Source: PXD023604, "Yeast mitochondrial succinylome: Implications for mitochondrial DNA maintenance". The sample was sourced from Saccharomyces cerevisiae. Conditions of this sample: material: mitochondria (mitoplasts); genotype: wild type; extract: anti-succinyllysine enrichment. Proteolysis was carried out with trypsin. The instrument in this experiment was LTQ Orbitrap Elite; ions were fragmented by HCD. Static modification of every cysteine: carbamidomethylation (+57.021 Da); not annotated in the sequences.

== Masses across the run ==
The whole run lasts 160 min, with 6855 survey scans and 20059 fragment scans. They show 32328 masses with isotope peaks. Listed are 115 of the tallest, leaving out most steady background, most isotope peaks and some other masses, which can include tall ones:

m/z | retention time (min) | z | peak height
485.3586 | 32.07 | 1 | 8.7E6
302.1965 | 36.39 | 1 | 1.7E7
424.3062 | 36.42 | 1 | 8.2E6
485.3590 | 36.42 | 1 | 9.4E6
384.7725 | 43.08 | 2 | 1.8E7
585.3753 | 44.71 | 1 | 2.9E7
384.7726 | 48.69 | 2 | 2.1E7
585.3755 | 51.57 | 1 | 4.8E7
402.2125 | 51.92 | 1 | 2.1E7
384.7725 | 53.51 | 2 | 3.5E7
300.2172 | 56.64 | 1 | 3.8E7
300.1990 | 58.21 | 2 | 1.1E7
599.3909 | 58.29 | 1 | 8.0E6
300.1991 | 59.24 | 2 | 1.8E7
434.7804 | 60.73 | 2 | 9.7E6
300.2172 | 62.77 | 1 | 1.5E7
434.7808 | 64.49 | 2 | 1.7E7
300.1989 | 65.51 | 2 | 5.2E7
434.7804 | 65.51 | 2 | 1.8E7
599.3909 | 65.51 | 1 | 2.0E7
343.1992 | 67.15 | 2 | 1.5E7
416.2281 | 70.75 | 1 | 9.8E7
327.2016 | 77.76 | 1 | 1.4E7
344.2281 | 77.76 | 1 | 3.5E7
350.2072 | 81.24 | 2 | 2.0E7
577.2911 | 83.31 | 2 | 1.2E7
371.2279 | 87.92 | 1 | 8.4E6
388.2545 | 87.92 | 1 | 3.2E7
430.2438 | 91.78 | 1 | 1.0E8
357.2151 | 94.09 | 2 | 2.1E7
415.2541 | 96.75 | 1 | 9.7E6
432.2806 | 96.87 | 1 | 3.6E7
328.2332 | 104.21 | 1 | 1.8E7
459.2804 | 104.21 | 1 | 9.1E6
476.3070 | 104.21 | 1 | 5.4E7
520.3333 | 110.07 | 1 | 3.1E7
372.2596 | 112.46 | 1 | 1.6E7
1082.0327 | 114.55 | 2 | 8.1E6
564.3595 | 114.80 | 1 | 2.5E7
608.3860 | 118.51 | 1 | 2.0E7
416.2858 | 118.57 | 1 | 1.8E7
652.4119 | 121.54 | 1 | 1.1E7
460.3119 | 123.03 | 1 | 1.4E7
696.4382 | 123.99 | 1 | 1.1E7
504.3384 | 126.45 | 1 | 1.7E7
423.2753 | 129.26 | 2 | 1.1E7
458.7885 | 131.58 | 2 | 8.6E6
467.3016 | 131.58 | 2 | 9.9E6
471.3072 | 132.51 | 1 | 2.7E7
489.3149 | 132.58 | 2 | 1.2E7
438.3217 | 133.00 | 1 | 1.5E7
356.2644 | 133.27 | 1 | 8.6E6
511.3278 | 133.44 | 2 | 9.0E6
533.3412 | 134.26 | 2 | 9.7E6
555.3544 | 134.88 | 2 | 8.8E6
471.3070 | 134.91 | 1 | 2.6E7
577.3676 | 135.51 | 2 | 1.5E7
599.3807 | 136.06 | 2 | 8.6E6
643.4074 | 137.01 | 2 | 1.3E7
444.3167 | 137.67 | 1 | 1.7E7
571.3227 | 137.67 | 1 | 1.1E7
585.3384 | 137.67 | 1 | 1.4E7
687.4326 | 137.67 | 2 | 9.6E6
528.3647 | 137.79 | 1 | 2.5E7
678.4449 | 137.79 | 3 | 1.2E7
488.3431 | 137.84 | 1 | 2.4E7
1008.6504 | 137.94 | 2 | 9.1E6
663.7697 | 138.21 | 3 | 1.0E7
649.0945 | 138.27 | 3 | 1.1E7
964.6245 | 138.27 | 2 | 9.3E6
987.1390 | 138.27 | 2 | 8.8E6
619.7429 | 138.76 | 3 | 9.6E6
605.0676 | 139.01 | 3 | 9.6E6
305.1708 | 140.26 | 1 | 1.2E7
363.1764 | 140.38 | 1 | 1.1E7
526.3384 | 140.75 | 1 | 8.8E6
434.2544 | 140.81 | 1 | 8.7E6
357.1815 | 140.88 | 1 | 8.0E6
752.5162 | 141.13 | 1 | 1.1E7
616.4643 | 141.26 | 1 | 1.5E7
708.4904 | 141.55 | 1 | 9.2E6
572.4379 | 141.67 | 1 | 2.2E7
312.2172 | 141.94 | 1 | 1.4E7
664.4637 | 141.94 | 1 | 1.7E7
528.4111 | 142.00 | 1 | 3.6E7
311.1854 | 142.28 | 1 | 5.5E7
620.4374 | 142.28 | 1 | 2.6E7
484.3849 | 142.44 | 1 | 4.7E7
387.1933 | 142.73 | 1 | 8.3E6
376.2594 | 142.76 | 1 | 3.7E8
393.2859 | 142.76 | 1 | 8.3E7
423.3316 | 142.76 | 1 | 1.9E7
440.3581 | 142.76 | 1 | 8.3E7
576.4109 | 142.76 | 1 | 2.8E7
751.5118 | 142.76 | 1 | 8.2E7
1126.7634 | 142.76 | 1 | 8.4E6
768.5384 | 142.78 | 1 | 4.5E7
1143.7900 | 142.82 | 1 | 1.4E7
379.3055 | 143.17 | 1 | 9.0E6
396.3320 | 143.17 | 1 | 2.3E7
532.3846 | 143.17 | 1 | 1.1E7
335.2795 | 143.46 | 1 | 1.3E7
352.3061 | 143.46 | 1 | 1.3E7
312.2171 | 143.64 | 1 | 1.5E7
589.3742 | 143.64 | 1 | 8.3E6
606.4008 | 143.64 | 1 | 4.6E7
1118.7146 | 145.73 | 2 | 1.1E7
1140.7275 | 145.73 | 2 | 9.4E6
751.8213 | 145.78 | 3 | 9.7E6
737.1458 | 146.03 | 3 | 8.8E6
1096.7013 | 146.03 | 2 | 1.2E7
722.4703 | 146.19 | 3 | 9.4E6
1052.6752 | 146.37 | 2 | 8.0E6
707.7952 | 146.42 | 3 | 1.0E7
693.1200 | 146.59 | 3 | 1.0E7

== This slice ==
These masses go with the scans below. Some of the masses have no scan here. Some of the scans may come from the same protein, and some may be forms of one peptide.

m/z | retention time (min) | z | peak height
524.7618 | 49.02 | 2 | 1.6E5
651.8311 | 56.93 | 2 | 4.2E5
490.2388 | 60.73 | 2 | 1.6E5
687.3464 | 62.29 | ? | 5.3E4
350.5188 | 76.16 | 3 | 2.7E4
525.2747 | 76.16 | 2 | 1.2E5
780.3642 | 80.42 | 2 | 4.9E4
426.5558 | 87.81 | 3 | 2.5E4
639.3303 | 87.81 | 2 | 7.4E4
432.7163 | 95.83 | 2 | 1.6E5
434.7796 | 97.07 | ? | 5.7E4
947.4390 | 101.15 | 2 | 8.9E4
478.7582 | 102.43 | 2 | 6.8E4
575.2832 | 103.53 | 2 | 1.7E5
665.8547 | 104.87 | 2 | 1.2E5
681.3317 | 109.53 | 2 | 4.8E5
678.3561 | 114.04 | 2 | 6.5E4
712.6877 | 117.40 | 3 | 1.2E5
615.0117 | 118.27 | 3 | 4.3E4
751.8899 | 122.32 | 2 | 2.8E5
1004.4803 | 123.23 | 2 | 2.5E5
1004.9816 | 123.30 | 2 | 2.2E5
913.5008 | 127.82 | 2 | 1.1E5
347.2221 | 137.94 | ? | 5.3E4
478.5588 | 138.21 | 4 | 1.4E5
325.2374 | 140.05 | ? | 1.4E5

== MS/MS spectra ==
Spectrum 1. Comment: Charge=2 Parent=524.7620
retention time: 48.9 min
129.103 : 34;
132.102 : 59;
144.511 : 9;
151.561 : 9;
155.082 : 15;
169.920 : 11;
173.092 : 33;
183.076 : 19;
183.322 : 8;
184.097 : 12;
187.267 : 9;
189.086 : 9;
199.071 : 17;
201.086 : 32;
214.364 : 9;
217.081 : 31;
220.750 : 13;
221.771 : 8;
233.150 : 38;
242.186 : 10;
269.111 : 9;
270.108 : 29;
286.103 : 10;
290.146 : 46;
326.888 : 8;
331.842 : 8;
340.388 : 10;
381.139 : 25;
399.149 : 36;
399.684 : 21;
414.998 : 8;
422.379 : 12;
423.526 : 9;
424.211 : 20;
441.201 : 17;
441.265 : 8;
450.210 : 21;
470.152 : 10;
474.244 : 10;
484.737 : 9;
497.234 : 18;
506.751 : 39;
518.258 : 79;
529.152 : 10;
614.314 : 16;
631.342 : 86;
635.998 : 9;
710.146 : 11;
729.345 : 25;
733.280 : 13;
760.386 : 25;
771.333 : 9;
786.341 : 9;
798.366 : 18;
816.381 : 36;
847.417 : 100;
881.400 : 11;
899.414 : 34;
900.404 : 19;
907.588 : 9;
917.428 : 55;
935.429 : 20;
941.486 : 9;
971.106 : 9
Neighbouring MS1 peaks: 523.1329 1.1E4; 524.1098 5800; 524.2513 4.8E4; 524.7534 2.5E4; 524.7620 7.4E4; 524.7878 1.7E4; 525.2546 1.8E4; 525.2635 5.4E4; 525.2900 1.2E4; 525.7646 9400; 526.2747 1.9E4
Peptide call: IKDEQDSTL - high, 99%
Protein: Succinate dehydrogenase [ubiquinone] iron-sulfur subunit, mitochondrial (SDH2, P21801)
Identified fragments: 132.102 [y1], 233.150 [y2], 935.429 [y8], 242.186 [b2], 614.314 [b5], 729.345 [b6], 816.381 [b7], 917.428 [b8], 798.366 [b7-H2O], 399.684 [b7-H2O++], 899.414 [b8-H2O], 900.404 [b8-NH3], 450.210 [b8-H2O++]

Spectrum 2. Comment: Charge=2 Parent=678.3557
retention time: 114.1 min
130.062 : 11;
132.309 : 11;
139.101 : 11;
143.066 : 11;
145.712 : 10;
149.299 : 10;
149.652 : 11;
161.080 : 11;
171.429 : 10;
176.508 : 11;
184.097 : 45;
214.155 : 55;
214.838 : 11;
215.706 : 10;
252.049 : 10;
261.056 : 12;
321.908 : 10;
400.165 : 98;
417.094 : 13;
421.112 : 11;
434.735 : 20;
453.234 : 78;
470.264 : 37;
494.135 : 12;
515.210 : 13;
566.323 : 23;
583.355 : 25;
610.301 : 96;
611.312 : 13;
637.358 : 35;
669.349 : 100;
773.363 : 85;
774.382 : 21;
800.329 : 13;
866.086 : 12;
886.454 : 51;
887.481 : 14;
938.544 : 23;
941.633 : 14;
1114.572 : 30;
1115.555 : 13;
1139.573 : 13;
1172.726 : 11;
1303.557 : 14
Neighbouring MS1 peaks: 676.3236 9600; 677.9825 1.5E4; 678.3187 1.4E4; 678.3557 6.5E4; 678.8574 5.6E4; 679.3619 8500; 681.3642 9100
Peptide call: QLK(succ)IYPLPHM(ox) - fairly high, 90%
Protein: Succinate dehydrogenase [ubiquinone] iron-sulfur subunit, mitochondrial (SDH2, P21801)
Identified fragments: 400.165 [y3], 610.301 [y5], 773.363 [y6], 886.454 [y7], 1114.572 [y8], 470.264 [b3], 583.355 [b4], 453.234 [b3-NH3], 566.323 [b4-NH3], 938.544 [b7-H2O], 214.155 [a2], 669.349 [prec-H2O++]

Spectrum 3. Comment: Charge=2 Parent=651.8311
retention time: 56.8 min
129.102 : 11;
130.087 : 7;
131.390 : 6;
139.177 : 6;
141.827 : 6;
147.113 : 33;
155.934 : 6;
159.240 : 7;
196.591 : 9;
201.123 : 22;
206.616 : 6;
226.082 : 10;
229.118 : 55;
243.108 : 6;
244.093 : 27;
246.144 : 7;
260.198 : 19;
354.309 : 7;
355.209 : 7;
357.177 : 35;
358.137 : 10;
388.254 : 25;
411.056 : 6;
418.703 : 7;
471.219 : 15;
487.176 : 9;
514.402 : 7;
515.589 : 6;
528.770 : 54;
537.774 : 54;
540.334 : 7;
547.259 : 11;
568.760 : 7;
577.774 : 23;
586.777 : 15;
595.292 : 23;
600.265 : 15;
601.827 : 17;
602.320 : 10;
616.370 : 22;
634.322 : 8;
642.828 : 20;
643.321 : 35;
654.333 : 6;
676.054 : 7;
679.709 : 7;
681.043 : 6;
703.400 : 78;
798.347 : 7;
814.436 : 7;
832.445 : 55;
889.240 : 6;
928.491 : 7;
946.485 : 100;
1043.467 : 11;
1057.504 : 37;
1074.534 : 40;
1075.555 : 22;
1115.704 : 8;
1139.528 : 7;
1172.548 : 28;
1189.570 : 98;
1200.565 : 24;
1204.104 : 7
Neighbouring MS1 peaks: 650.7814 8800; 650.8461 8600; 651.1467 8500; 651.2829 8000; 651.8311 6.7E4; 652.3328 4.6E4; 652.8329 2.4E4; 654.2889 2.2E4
Peptide call: IDQNESK(succ)QLK - high, 99%
Protein: Succinate dehydrogenase [ubiquinone] iron-sulfur subunit, mitochondrial (SDH2, P21801)
Identified fragments: 147.113 [y1], 260.198 [y2], 388.254 [y3], 616.370 [y4], 703.400 [y5], 832.445 [y6], 946.485 [y7], 1074.534 [y8], 537.774 [y8++], 1189.570 [y9], 595.292 [y9++], 229.118 [b2], 357.177 [b3], 471.219 [b4], 600.265 [b5], 1043.467 [b8], 129.102 [y1-H2O], 130.087 [y1-NH3], 814.436 [y6-H2O], 1057.504 [y8-NH3], 528.770 [y8-H2O++], 1172.548 [y9-NH3], 586.777 [y9-NH3++], 1139.528 [b9-NH3], 201.123 [a2], 642.828 [prec-H2O++], 643.321 [prec-NH3++], 243.108 [int. QN], 244.093 [int. DQ], 358.137 [int. DQN], 487.176 [int. DQNE]

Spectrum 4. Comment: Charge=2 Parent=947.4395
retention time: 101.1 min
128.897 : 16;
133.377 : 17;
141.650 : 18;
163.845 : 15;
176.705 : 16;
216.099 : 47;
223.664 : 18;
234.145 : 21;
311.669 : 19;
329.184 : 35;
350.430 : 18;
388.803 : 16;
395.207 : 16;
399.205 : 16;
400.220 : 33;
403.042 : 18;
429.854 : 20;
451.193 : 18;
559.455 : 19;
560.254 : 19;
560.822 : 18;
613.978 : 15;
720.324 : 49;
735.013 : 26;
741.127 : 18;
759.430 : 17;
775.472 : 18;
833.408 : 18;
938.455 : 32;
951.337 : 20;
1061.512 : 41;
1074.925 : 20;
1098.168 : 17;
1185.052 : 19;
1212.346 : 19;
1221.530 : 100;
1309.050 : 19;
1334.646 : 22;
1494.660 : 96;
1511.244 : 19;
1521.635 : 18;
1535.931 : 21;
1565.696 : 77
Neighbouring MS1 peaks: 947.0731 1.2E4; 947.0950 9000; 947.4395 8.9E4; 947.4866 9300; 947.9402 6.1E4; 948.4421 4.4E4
Peptide call: NTLACICK(succ)IDQNESK - high, 99%
Protein: Succinate dehydrogenase [ubiquinone] iron-sulfur subunit, mitochondrial (SDH2, P21801)
Identified fragments: 234.145 [y2], 720.324 [y6], 833.408 [y7], 1061.512 [y8], 1221.530 [y9], 1334.646 [y10], 1494.660 [y11], 1565.696 [y12], 216.099 [b2], 329.184 [b3], 400.220 [b4], 560.254 [b5]

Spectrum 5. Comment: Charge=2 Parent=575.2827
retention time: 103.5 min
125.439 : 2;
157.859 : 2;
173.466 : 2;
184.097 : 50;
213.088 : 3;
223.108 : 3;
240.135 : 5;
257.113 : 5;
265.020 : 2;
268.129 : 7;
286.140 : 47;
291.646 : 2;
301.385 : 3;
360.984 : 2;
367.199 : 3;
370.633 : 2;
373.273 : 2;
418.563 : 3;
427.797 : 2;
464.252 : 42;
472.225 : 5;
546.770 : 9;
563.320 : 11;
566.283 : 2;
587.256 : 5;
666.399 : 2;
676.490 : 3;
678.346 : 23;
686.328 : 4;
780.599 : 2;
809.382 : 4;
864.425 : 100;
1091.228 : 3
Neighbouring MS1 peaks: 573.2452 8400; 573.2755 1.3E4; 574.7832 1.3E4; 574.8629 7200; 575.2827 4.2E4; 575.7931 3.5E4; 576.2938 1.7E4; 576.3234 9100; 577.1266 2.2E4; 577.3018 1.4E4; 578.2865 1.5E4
Peptide call: GK(succ)WDVPGYK - high, 99%
Protein: ATP synthase subunit d, mitochondrial (ATP7, P30902)
Identified fragments: 367.199 [y3], 464.252 [y4], 563.320 [y5], 678.346 [y6], 864.425 [y7], 546.770 [y8++], 286.140 [b2], 472.225 [b3], 268.129 [b2-H2O], 566.283 [prec-H2O++]

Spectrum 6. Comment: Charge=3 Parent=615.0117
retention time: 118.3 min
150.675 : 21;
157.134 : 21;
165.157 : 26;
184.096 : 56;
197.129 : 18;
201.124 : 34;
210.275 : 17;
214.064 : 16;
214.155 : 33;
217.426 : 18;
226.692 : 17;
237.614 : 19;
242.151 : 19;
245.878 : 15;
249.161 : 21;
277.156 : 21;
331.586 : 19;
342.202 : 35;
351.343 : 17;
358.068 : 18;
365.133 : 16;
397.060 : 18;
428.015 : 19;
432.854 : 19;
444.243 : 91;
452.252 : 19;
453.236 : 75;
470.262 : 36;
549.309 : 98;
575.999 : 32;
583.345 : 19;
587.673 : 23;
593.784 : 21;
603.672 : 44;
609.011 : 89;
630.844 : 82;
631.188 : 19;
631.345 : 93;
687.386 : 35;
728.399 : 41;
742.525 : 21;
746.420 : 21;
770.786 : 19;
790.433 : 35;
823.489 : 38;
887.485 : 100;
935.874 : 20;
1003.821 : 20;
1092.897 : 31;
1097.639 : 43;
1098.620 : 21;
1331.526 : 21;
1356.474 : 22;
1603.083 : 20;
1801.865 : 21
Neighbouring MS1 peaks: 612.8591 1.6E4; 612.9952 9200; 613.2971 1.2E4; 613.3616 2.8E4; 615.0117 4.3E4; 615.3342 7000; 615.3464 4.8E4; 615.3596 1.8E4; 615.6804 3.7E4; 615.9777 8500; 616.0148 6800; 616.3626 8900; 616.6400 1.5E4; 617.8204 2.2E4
Against scan 2, this peptide measures about 487.32 Da heavier. Shared peaks include that scan's b3 and b4. Shifted by that mass: scan 2's y3 to 887.485 (y7 here), y5 to 1097.639 (y9 here).
Peptide call: QLK(succ)IYPLPHM(ox)FIVK - fairly high, 90%
Protein: Succinate dehydrogenase [ubiquinone] iron-sulfur subunit, mitochondrial (SDH2, P21801)
Identified fragments: 790.433 [y6], 887.485 [y7], 444.243 [y7++], 1097.639 [y9], 549.309 [y9++], 630.844 [y10++], 687.386 [y11++], 242.151 [b2], 470.262 [b3], 583.345 [b4], 746.420 [b5], 823.489 [y7-CH4SO], 452.252 [b3-H2O], 453.236 [b3-NH3], 728.399 [b5-H2O], 214.155 [a2], 609.011 [prec-H2O+++], 249.161 [int. IY-CO], 277.156 [int. IY], 342.202 [int. LK(succ)], 631.345 [y10++ isotope]

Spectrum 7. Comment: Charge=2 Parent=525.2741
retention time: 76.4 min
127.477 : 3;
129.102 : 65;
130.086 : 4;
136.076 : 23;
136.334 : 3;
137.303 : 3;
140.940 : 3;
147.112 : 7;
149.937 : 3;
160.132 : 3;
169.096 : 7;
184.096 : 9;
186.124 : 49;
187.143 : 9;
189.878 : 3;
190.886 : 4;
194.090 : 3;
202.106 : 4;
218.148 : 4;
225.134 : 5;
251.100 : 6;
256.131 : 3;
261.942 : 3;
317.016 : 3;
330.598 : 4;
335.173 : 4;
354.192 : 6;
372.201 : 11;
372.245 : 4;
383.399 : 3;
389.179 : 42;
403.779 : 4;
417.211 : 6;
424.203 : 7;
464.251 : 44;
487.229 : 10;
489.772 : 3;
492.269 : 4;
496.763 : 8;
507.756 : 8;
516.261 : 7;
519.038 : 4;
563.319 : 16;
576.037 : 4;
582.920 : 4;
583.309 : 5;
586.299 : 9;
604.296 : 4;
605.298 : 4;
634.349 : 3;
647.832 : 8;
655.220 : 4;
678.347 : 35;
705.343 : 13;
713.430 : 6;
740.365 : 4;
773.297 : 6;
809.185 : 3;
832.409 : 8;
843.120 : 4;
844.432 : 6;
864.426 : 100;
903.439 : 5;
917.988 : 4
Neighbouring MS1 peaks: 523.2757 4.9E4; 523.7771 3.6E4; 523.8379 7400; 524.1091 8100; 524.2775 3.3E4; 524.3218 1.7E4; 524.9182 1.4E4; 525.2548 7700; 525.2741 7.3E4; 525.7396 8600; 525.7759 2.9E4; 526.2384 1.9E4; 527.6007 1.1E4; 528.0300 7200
Compared with scan 5, this peptide measures about 100.02 Da lighter. Shared peaks include that scan's y4, y5, y6 and y7. Moved by the same mass, divided by the ion's charge: scan 5's b2 to 186.124, b3 to 372.201, y8++ to 496.763.
Peptide call: GKWDVPGYK - high, 99%
Protein: ATP synthase subunit d, mitochondrial (ATP7, P30902)
Identified fragments: 147.112 [y1], 464.251 [y4], 563.319 [y5], 678.347 [y6], 864.426 [y7], 496.763 [y8++], 186.124 [b2], 372.201 [b3], 487.229 [b4], 586.299 [b5], 740.365 [b7], 903.439 [b8], 129.102 [y1-H2O], 130.086 [y1-NH3], 424.203 [y7-NH3++], 169.096 [b2-NH3], 354.192 [b3-H2O], 417.211 [int. VPGY], 136.076 [Imm-Y]

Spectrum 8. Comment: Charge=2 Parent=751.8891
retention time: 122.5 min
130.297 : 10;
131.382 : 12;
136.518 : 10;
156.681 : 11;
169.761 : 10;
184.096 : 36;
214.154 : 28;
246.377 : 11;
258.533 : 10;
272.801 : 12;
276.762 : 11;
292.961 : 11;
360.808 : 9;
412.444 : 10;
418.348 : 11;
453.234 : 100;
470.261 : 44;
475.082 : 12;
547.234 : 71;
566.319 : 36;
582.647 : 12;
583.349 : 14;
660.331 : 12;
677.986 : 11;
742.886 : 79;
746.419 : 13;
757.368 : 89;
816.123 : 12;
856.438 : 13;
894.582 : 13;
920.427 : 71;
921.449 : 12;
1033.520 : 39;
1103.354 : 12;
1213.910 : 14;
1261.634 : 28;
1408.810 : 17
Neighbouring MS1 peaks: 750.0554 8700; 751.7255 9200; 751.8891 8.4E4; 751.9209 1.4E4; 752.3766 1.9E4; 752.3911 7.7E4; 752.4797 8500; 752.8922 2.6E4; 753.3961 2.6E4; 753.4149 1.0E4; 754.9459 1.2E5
Relative to scan 2, the neutral mass is about 147.07 Da heavier. The peaks in common include that scan's b3 and b4. Moved by the same mass: that scan's y3 to 547.234 (y4 here), y5 to 757.368 (y6 here), y6 to 920.427 (y7 here), y7 to 1033.520 (y8 here), y8 to 1261.634 (y9 here).
Peptide call: QLK(succ)IYPLPHM(ox)F - fairly high, 90%
Protein: Succinate dehydrogenase [ubiquinone] iron-sulfur subunit, mitochondrial (SDH2, P21801)
Identified fragments: 547.234 [y4], 757.368 [y6], 920.427 [y7], 1033.520 [y8], 1261.634 [y9], 470.261 [b3], 583.349 [b4], 746.419 [b5], 856.438 [y7-CH4SO], 453.234 [b3-NH3], 566.319 [b4-NH3], 214.154 [a2], 742.886 [prec-H2O++]

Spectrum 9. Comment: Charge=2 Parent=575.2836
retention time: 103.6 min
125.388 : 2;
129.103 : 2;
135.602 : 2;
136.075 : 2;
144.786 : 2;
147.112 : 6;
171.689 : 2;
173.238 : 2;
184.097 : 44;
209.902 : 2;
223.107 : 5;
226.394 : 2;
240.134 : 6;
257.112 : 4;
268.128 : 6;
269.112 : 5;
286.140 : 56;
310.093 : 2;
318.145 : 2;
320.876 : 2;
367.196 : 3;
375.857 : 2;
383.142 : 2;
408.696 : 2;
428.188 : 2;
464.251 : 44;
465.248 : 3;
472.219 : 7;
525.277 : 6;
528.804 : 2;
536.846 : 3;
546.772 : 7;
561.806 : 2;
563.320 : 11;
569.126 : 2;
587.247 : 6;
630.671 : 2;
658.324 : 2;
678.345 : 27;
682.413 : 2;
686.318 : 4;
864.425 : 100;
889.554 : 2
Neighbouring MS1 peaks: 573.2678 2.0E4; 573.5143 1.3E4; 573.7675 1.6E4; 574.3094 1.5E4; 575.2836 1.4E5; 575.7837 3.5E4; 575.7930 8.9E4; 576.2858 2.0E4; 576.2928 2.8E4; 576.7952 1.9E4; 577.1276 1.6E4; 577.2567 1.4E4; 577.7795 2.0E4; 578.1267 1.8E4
Same precursor as scan 5 and at about the same time. Recurring here: that scan's b2, b3, y3, y4, y5, y6, y7 and y8++.
Peptide call: GK(succ)WDVPGYK - high, 99%
Protein: ATP synthase subunit d, mitochondrial (ATP7, P30902)
Identified fragments: 147.112 [y1], 367.196 [y3], 464.251 [y4], 563.320 [y5], 678.345 [y6], 864.425 [y7], 546.772 [y8++], 286.140 [b2], 472.219 [b3], 587.247 [b4], 686.318 [b5], 129.103 [y1-H2O], 268.128 [b2-H2O], 269.112 [b2-NH3], 658.324 [a5], 318.145 [int. PGY], 136.075 [Imm-Y]

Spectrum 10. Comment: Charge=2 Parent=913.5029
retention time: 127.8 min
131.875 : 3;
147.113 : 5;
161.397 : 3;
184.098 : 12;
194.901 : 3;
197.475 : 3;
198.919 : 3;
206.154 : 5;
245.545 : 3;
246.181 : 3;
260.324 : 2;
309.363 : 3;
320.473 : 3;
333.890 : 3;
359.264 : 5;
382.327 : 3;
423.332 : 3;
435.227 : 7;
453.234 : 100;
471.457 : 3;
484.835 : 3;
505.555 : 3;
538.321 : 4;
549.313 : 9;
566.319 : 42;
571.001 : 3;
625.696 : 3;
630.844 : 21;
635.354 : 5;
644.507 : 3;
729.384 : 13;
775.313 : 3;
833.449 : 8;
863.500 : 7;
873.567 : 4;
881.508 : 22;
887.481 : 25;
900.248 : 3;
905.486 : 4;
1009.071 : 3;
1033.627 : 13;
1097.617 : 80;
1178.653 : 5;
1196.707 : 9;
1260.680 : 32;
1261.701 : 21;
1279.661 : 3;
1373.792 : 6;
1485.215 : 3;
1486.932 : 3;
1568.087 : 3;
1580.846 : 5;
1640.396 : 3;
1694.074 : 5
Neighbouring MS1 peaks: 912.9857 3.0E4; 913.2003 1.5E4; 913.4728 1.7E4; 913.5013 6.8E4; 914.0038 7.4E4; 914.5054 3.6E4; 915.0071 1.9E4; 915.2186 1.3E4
Relative to scan 6, this peptide measures about 17.02 Da lighter. Recurring here: scan 6's y7, y9, y9++ and y10++. Shifted by that mass: scan 6's b3 to 453.234, b4 to 566.319, b5 to 729.384.
Peptide call: (pyro)-QLK(succ)IYPLPHM(ox)FIVK - high, 99%
Protein: Succinate dehydrogenase [ubiquinone] iron-sulfur subunit, mitochondrial (SDH2, P21801)
Identified fragments: 147.113 [y1], 246.181 [y2], 359.264 [y3], 887.481 [y7], 1097.617 [y9], 549.313 [y9++], 1260.680 [y10], 630.844 [y10++], 453.234 [b3], 566.319 [b4], 729.384 [b5], 435.227 [b3-H2O], 538.321 [a4]

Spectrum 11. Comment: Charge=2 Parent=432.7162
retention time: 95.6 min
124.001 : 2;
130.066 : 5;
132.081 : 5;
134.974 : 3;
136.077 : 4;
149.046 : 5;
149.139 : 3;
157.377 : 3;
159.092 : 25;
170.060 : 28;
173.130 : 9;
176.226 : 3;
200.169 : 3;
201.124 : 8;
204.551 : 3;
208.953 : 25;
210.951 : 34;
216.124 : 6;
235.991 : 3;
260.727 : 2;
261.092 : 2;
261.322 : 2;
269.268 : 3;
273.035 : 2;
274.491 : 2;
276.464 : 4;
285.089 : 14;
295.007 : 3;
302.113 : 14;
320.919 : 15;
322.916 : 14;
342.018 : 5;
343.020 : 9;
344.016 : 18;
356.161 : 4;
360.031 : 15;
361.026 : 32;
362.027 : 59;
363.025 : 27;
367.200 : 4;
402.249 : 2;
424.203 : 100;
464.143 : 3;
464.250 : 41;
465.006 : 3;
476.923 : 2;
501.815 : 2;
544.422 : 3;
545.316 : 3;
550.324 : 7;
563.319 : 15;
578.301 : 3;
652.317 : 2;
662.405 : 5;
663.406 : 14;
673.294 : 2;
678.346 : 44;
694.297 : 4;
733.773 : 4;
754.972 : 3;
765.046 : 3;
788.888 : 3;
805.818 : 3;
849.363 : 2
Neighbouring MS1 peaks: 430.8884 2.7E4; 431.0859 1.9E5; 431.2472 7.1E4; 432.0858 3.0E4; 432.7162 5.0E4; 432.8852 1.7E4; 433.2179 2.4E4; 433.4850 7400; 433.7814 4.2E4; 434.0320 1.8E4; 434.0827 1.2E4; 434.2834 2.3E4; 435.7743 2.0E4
Compared with scan 7, the neutral mass is about 185.12 Da lighter. Recurring here: that scan's y4, y5 and y6. Moved by the same mass: that scan's b4 to 302.113 (b2 here).
Peptide call: WDVPGYK - fairly high, 95%
Protein: ATP synthase subunit d, mitochondrial (ATP7, P30902)
Identified fragments: 367.200 [y3], 464.250 [y4], 563.319 [y5], 678.346 [y6], 302.113 [b2], 424.203 [prec-NH3++], 136.077 [Imm-Y], 159.092 [Imm-W]

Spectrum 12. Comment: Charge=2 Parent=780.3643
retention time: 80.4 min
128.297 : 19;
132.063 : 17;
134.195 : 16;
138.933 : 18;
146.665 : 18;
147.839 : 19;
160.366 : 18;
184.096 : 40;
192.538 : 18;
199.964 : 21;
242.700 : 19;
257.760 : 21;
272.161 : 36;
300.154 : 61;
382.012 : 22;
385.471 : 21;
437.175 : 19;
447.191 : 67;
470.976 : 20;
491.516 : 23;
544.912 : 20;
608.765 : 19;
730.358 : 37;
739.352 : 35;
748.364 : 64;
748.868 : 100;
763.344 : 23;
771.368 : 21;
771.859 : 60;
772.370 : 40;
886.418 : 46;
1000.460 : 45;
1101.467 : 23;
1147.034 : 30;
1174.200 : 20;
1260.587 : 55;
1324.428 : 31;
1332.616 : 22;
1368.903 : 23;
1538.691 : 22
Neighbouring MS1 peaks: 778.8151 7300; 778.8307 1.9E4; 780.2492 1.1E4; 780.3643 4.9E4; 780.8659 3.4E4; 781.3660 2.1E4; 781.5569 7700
Peptide call: K(succ)AM(ox)LNNSM(ox)SLYR - fairly high, 90%
Protein: Succinate dehydrogenase [ubiquinone] iron-sulfur subunit, mitochondrial (SDH2, P21801)
Identified fragments: 772.370 [y6], 886.418 [y7], 1000.460 [y8], 1260.587 [y10], 300.154 [b2], 447.191 [b3], 272.161 [a2], 748.364 [prec-CH4SO++], 771.368 [prec-H2O++], 771.859 [prec-NH3++], 748.868 [prec-CH4SO++ isotope]

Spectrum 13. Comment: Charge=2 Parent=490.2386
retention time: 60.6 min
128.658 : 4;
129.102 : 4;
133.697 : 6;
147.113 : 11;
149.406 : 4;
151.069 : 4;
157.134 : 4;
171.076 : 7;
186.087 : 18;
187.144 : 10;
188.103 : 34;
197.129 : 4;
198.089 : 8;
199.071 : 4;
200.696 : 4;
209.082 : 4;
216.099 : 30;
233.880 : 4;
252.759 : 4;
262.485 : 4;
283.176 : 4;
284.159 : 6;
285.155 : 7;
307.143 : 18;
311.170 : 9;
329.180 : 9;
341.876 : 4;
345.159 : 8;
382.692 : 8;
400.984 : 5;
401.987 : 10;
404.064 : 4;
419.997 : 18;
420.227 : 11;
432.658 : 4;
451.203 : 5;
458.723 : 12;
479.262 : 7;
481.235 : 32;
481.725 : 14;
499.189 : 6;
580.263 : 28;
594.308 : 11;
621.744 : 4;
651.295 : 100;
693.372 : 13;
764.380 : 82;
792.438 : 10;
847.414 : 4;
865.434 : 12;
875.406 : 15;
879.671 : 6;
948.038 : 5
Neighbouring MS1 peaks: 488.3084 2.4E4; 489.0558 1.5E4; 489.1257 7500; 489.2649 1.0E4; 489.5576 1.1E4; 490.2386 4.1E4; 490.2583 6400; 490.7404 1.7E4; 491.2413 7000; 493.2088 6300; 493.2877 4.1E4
Compared with scan 4, the neutral mass is about 914.40 Da lighter. Recurring here: scan 4's b2 and b3. Moved by the same mass: that scan's y8 to 147.113 (y1 here), y11 to 580.263 (y4 here), y12 to 651.295 (y5 here).
Peptide call: NTLACICK - high, 99%
Protein: Succinate dehydrogenase [ubiquinone] iron-sulfur subunit, mitochondrial (SDH2, P21801)
Identified fragments: 147.113 [y1], 307.143 [y2], 420.227 [y3], 580.263 [y4], 651.295 [y5], 764.380 [y6], 382.692 [y6++], 865.434 [y7], 216.099 [b2], 329.180 [b3], 129.102 [y1-H2O], 847.414 [y7-H2O], 198.089 [b2-H2O], 199.071 [b2-NH3], 311.170 [b3-H2O], 188.103 [a2], 481.235 [prec-H2O++], 481.725 [prec-NH3++], 345.159 [int. LAC]

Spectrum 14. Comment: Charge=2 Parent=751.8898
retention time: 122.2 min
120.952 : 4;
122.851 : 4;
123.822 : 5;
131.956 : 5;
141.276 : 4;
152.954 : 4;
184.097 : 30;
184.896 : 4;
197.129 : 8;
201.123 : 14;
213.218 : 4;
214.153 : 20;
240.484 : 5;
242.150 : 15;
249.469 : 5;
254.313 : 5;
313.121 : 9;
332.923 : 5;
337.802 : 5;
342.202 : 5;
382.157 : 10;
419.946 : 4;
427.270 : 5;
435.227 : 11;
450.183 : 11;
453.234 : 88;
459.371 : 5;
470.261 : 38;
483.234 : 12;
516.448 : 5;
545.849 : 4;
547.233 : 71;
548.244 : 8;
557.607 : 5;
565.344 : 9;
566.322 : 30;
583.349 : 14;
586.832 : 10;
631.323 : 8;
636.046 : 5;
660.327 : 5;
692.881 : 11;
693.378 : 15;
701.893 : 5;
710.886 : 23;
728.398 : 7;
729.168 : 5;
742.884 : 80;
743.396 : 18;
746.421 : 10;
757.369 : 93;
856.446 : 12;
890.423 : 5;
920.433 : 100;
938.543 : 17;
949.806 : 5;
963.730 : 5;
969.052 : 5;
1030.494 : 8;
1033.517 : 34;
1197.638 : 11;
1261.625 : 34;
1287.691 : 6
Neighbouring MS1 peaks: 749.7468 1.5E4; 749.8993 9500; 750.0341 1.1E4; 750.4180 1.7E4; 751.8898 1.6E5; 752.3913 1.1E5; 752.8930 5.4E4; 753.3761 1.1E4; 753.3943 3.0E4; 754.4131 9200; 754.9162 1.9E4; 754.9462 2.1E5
Same precursor as scan 8 and at about the same time. The peaks in common include scan 8's b3, b4, y4, y6, y7, y8 and y9.
Peptide call: QLK(succ)IYPLPHM(ox)F - fairly high, 90%
Protein: Succinate dehydrogenase [ubiquinone] iron-sulfur subunit, mitochondrial (SDH2, P21801)
Identified fragments: 313.121 [y2], 450.183 [y3], 547.233 [y4], 757.369 [y6], 920.433 [y7], 1033.517 [y8], 1261.625 [y9], 631.323 [y9++], 242.150 [b2], 470.261 [b3], 583.349 [b4], 483.234 [y4-CH4SO], 453.234 [b3-NH3], 566.322 [b4-NH3], 728.398 [b5-H2O], 938.543 [b7-H2O], 586.832 [b9-H2O++], 214.153 [a2], 742.884 [prec-H2O++], 342.202 [int. LK(succ)], 382.157 [int. PHM(ox)]

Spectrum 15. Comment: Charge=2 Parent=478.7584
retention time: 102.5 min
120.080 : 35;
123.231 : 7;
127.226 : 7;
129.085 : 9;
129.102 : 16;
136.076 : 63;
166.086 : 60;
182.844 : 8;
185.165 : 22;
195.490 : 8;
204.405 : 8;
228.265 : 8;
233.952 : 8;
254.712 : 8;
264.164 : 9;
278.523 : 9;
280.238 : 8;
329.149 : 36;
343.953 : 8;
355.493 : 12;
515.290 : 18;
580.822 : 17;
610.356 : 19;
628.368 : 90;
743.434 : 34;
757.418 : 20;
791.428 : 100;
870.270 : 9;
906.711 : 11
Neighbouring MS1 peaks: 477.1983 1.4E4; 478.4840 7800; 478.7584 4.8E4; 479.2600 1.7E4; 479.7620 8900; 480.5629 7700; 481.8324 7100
Peptide call: not identified

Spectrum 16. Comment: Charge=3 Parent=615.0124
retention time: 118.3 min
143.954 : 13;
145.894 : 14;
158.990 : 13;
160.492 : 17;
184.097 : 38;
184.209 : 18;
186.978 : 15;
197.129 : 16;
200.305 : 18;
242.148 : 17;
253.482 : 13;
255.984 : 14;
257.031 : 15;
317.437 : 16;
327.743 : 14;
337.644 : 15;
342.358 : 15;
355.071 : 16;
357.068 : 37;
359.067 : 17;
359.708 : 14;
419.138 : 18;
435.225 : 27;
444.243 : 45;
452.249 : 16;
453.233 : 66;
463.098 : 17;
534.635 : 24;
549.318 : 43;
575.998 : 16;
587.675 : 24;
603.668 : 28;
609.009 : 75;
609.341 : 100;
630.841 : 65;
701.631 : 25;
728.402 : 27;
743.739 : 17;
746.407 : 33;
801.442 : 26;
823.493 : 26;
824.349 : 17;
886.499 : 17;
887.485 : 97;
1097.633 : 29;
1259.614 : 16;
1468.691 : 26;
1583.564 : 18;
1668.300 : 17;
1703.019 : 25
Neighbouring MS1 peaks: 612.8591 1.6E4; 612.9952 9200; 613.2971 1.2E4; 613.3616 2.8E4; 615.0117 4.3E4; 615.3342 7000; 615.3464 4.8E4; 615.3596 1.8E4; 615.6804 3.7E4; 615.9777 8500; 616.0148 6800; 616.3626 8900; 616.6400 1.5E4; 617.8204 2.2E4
Same precursor as scan 6 and at about the same time. The peaks in common include scan 6's b2, b5, y7, y7++, y9, y9++ and y10++.
Peptide call: QLK(succ)IYPLPHM(ox)FIVK - fairly high, 90%
Protein: Succinate dehydrogenase [ubiquinone] iron-sulfur subunit, mitochondrial (SDH2, P21801)
Identified fragments: 887.485 [y7], 444.243 [y7++], 1097.633 [y9], 549.318 [y9++], 630.841 [y10++], 801.442 [y12++], 242.148 [b2], 746.407 [b5], 452.249 [b3-H2O], 453.233 [b3-NH3], 728.402 [b5-H2O], 609.009 [prec-H2O+++], 609.341 [prec-NH3+++]

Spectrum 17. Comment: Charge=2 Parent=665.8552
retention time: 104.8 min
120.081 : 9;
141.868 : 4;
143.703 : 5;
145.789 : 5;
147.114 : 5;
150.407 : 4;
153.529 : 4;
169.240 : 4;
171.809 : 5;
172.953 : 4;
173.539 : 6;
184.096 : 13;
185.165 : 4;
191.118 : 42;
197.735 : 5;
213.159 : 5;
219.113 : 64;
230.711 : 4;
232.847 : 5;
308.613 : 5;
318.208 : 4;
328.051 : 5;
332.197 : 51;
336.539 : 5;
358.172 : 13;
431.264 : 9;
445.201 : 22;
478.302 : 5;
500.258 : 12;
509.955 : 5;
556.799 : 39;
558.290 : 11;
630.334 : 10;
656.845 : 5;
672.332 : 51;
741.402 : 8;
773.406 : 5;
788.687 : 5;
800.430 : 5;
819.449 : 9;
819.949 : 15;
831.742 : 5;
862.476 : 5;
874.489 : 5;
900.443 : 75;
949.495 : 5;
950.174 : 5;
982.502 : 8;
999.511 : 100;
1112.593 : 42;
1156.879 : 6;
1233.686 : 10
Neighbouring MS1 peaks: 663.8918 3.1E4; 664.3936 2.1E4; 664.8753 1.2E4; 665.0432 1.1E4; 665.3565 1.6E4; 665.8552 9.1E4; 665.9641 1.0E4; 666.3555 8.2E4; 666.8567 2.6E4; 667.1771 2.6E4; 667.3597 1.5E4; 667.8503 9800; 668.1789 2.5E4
Peptide call: unidentified

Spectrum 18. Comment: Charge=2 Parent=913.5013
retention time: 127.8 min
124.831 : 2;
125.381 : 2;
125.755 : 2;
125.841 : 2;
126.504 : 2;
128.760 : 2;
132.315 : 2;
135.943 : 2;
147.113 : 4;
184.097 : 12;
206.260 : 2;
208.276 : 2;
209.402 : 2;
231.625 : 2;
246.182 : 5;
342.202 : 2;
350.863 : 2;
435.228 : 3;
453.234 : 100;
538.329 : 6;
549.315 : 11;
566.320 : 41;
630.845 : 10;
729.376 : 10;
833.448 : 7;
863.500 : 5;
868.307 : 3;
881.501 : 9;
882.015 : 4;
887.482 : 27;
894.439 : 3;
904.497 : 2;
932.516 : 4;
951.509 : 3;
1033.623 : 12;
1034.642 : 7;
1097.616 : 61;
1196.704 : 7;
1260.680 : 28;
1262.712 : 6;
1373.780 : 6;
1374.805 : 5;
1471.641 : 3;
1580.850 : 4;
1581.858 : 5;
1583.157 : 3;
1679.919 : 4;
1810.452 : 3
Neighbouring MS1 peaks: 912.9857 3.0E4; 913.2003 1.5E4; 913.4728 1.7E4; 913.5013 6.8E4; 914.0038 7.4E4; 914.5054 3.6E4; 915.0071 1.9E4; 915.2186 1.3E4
Same precursor as scan 10 and at about the same time. The peaks in common include that scan's b5, y1, y2, y7, y9, y9++, y10 and y10++.
Peptide call: (pyro)-QLK(succ)IYPLPHM(ox)FIVK - fairly high, 90%
Protein: Succinate dehydrogenase [ubiquinone] iron-sulfur subunit, mitochondrial (SDH2, P21801)
Identified fragments: 147.113 [y1], 246.182 [y2], 887.482 [y7], 1097.616 [y9], 549.315 [y9++], 1260.680 [y10], 630.845 [y10++], 1373.780 [y11], 453.234 [b3], 566.320 [b4], 729.376 [b5], 1033.623 [y9-CH4SO], 435.228 [b3-H2O], 538.329 [a4], 881.501 [prec-CH4SO++], 904.497 [prec-H2O++], 342.202 [int. LK(succ)]

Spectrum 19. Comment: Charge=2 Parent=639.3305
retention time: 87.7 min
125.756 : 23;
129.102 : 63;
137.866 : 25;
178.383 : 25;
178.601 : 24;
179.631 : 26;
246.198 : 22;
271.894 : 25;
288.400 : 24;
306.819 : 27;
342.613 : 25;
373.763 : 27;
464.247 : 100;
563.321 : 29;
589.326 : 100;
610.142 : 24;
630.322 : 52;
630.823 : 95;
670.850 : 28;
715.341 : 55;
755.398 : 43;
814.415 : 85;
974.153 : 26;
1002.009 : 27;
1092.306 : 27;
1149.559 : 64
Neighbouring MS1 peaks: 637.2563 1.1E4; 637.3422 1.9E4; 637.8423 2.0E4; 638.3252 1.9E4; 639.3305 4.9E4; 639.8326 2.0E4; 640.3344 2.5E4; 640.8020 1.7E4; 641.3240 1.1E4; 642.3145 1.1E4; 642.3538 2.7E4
Relative to scan 9, this peptide measures about 128.09 Da heavier. Shared peaks include that scan's y4 and y5. Moved by the same mass: scan 9's b4 to 715.341 (b5 here), b5 to 814.415 (b6 here).
Peptide call: KGK(succ)WDVPGYK - fairly high, 90%
Protein: ATP synthase subunit d, mitochondrial (ATP7, P30902)
Identified fragments: 464.247 [y4], 563.321 [y5], 1149.559 [y9], 715.341 [b5], 814.415 [b6], 129.102 [y1-H2O], 630.322 [prec-H2O++], 630.823 [prec-NH3++]

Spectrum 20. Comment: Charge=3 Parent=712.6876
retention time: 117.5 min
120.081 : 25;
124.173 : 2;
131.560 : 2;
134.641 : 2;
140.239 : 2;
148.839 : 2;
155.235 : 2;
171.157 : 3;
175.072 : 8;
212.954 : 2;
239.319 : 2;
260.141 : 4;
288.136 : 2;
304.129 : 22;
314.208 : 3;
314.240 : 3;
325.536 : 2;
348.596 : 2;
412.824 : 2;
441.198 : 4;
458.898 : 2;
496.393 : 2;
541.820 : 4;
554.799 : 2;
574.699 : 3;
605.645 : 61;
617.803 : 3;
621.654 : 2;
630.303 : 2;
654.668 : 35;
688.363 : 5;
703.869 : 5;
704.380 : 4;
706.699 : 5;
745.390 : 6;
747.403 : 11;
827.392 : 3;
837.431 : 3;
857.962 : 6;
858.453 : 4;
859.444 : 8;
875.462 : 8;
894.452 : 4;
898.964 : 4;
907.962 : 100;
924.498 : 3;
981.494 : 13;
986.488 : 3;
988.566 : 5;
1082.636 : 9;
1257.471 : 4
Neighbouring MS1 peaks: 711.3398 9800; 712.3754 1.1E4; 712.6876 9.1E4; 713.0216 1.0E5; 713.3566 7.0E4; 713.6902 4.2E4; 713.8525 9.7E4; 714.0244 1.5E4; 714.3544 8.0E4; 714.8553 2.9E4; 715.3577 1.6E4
Peptide call: SSFPK(succ)DGTEVLQSIEDRK - fairly high, 90%
Protein: Succinate dehydrogenase [ubiquinone] iron-sulfur subunit, mitochondrial (SDH2, P21801)
Identified fragments: 747.403 [y6], 875.462 [y7], 745.390 [y13++], 859.444 [y14++], 907.962 [y15++], 605.645 [y15+++], 981.494 [y16++], 654.668 [y16+++], 175.072 [b2], 898.964 [y15-H2O++], 304.129 [b3-H2O], 441.198 [int. PK(succ)D], 120.081 [Imm-F]

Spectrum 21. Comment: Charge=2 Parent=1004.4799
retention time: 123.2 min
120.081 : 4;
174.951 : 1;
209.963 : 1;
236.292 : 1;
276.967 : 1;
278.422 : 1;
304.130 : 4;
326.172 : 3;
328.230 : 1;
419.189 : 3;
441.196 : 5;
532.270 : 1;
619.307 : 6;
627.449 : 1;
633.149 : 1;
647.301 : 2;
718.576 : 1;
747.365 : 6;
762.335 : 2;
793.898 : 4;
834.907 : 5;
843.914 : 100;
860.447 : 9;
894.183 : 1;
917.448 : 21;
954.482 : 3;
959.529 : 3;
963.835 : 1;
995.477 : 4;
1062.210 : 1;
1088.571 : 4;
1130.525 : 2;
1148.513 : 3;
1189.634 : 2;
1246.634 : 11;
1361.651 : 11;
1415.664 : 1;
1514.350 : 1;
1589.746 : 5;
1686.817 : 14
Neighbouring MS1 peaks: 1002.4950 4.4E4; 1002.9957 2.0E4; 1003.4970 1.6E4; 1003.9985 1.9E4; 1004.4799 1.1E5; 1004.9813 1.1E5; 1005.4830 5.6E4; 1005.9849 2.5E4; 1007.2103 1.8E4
Against scan 20, the neutral mass is about 128.10 Da lighter. Shifted by that mass, divided by the ion's charge: scan 20's y6 to 619.307 (y5 here), y7 to 747.365 (y6 here), y15++ to 843.914 (y14++ here), y16++ to 917.448 (y15++ here).
Peptide call: SSFPK(succ)DGTEVLQSIEDR - high, 99%
Protein: Succinate dehydrogenase [ubiquinone] iron-sulfur subunit, mitochondrial (SDH2, P21801)
Identified fragments: 532.270 [y4], 619.307 [y5], 747.365 [y6], 860.447 [y7], 959.529 [y8], 1088.571 [y9], 1246.634 [y11], 1361.651 [y12], 1686.817 [y14], 843.914 [y14++], 917.448 [y15++], 419.189 [b4], 647.301 [b5], 762.335 [b6], 1148.513 [b10], 1589.746 [b14], 834.907 [y14-H2O++], 304.130 [b3-H2O], 995.477 [prec-H2O++], 326.172 [int. PK(succ)], 441.196 [int. PK(succ)D], 120.081 [Imm-F]

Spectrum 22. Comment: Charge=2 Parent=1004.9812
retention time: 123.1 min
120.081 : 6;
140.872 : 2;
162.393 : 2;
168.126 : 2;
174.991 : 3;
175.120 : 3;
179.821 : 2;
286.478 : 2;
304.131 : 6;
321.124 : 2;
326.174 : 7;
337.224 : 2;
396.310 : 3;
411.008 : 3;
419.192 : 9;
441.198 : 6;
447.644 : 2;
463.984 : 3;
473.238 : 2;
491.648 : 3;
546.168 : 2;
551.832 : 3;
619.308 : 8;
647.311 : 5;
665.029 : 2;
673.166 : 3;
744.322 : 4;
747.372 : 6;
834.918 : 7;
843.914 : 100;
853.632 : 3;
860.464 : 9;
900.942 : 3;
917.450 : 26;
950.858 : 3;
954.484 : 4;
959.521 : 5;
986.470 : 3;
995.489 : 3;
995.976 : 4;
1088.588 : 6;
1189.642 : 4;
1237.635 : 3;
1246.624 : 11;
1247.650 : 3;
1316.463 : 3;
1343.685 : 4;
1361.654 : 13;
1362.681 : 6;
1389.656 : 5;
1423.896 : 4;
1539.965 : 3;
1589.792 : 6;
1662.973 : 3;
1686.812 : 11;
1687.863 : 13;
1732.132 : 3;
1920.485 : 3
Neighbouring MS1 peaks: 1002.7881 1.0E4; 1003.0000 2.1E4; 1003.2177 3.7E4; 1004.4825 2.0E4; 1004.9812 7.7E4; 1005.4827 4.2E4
Peptide call: SSFPK(succ)DGTEVLQSIEDR via the M+1 peak - fairly high, 90%
Protein: Succinate dehydrogenase [ubiquinone] iron-sulfur subunit, mitochondrial (SDH2, P21801)
Identified fragments: 175.120 [y1], 619.308 [y5], 747.372 [y6], 860.464 [y7], 959.521 [y8], 1246.624 [y11], 1361.654 [y12], 1686.812 [y14], 843.914 [y14++], 917.450 [y15++], 419.192 [b4], 647.311 [b5], 1389.656 [b12], 1589.792 [b14], 834.918 [y14-H2O++], 304.131 [b3-H2O], 744.322 [b6-H2O], 995.489 [prec-H2O++], 995.976 [prec-NH3++], 326.174 [int. PK(succ)], 441.198 [int. PK(succ)D], 473.238 [int. FPK(succ)], 120.081 [Imm-F]

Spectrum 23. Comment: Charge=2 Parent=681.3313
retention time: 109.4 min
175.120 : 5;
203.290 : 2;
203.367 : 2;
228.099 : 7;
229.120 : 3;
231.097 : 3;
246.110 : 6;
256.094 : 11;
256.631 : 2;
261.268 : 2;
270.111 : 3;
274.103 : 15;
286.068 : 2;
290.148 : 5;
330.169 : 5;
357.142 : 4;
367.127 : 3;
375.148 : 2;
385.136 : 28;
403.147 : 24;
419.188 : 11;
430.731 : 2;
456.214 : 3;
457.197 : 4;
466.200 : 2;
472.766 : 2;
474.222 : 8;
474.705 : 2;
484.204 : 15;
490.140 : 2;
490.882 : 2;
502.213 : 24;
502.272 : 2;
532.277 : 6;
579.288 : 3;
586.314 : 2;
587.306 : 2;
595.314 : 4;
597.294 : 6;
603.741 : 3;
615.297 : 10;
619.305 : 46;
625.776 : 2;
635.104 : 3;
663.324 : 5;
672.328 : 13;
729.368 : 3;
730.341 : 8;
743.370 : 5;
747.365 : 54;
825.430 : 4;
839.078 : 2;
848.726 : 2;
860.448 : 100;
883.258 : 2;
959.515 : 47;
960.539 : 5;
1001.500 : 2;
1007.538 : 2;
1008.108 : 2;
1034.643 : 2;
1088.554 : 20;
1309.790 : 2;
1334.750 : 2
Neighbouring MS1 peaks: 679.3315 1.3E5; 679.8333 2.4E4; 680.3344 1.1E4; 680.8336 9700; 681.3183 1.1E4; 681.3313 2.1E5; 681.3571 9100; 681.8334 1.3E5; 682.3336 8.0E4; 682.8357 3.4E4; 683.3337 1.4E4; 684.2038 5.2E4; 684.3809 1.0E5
Against scan 21, the neutral mass is about 646.30 Da lighter. Recurring here: scan 21's y4, y5, y6, y7, y8 and y9. Moved by the same mass: scan 21's b10 to 502.213 (b5 here).
Peptide call: DGTEVLQSIEDR - high, 99%
Protein: Succinate dehydrogenase [ubiquinone] iron-sulfur subunit, mitochondrial (SDH2, P21801)
Identified fragments: 175.120 [y1], 290.148 [y2], 419.188 [y3], 532.277 [y4], 619.305 [y5], 747.365 [y6], 860.448 [y7], 430.731 [y7++], 959.515 [y8], 1088.554 [y9], 595.314 [y10++], 274.103 [b3], 403.147 [b4], 502.213 [b5], 615.297 [b6], 743.370 [b7], 730.341 [y6-NH3], 256.094 [b3-H2O], 385.136 [b4-H2O], 484.204 [b5-H2O], 597.294 [b6-H2O], 246.110 [a3], 474.222 [a5], 587.306 [a6], 672.328 [prec-H2O++], 229.120 [int. EV], 231.097 [int. TE], 330.169 [int. TEV]

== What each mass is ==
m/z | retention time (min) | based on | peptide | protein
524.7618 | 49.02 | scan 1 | IKDEQDSTL | SDH2
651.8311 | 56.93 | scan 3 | IDQNESK(succ)QLK | SDH2
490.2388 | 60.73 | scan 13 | NTLACICK | SDH2
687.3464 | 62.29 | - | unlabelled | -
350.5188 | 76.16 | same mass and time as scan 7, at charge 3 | GKWDVPGYK | ATP7
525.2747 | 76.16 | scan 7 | GKWDVPGYK | ATP7
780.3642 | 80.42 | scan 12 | K(succ)AM(ox)LNNSM(ox)SLYR | SDH2
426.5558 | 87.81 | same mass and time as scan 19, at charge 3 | KGK(succ)WDVPGYK | ATP7
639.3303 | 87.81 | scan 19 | KGK(succ)WDVPGYK | ATP7
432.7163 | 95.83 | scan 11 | WDVPGYK | ATP7
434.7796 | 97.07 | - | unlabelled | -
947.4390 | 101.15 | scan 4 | NTLACICK(succ)IDQNESK | SDH2
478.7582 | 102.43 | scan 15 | unlabelled | -
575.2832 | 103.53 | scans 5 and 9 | GK(succ)WDVPGYK | ATP7
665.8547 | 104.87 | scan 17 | unlabelled | -
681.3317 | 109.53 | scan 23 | DGTEVLQSIEDR | SDH2
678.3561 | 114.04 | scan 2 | QLK(succ)IYPLPHM(ox) | SDH2
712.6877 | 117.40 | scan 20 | SSFPK(succ)DGTEVLQSIEDRK | SDH2
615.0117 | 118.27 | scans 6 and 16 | QLK(succ)IYPLPHM(ox)FIVK | SDH2
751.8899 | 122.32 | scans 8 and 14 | QLK(succ)IYPLPHM(ox)F | SDH2
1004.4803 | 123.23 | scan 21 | SSFPK(succ)DGTEVLQSIEDR | SDH2
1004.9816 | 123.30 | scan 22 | SSFPK(succ)DGTEVLQSIEDR via the M+1 peak | SDH2
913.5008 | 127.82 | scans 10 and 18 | (pyro)-QLK(succ)IYPLPHM(ox)FIVK | SDH2
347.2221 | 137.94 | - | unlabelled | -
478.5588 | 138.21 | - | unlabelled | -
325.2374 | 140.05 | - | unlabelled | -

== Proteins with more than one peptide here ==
- Scans 1, 2, 3, 4, 6, 8, 10, 12, 13, 14, 16, 18, 20, 21, 22 and 23: 11 peptides of Succinate dehydrogenase [ubiquinone] iron-sulfur subunit, mitochondrial (SDH2, P21801). These scans cover residues 73-81, 103-131, 154-171 and 224-235 of its 266 residues.
- Scans 5, 7, 9, 11 and 19: 3 peptides of ATP synthase subunit d, mitochondrial (ATP7, P30902). These scans cover residues 156-165 of its 174 residues.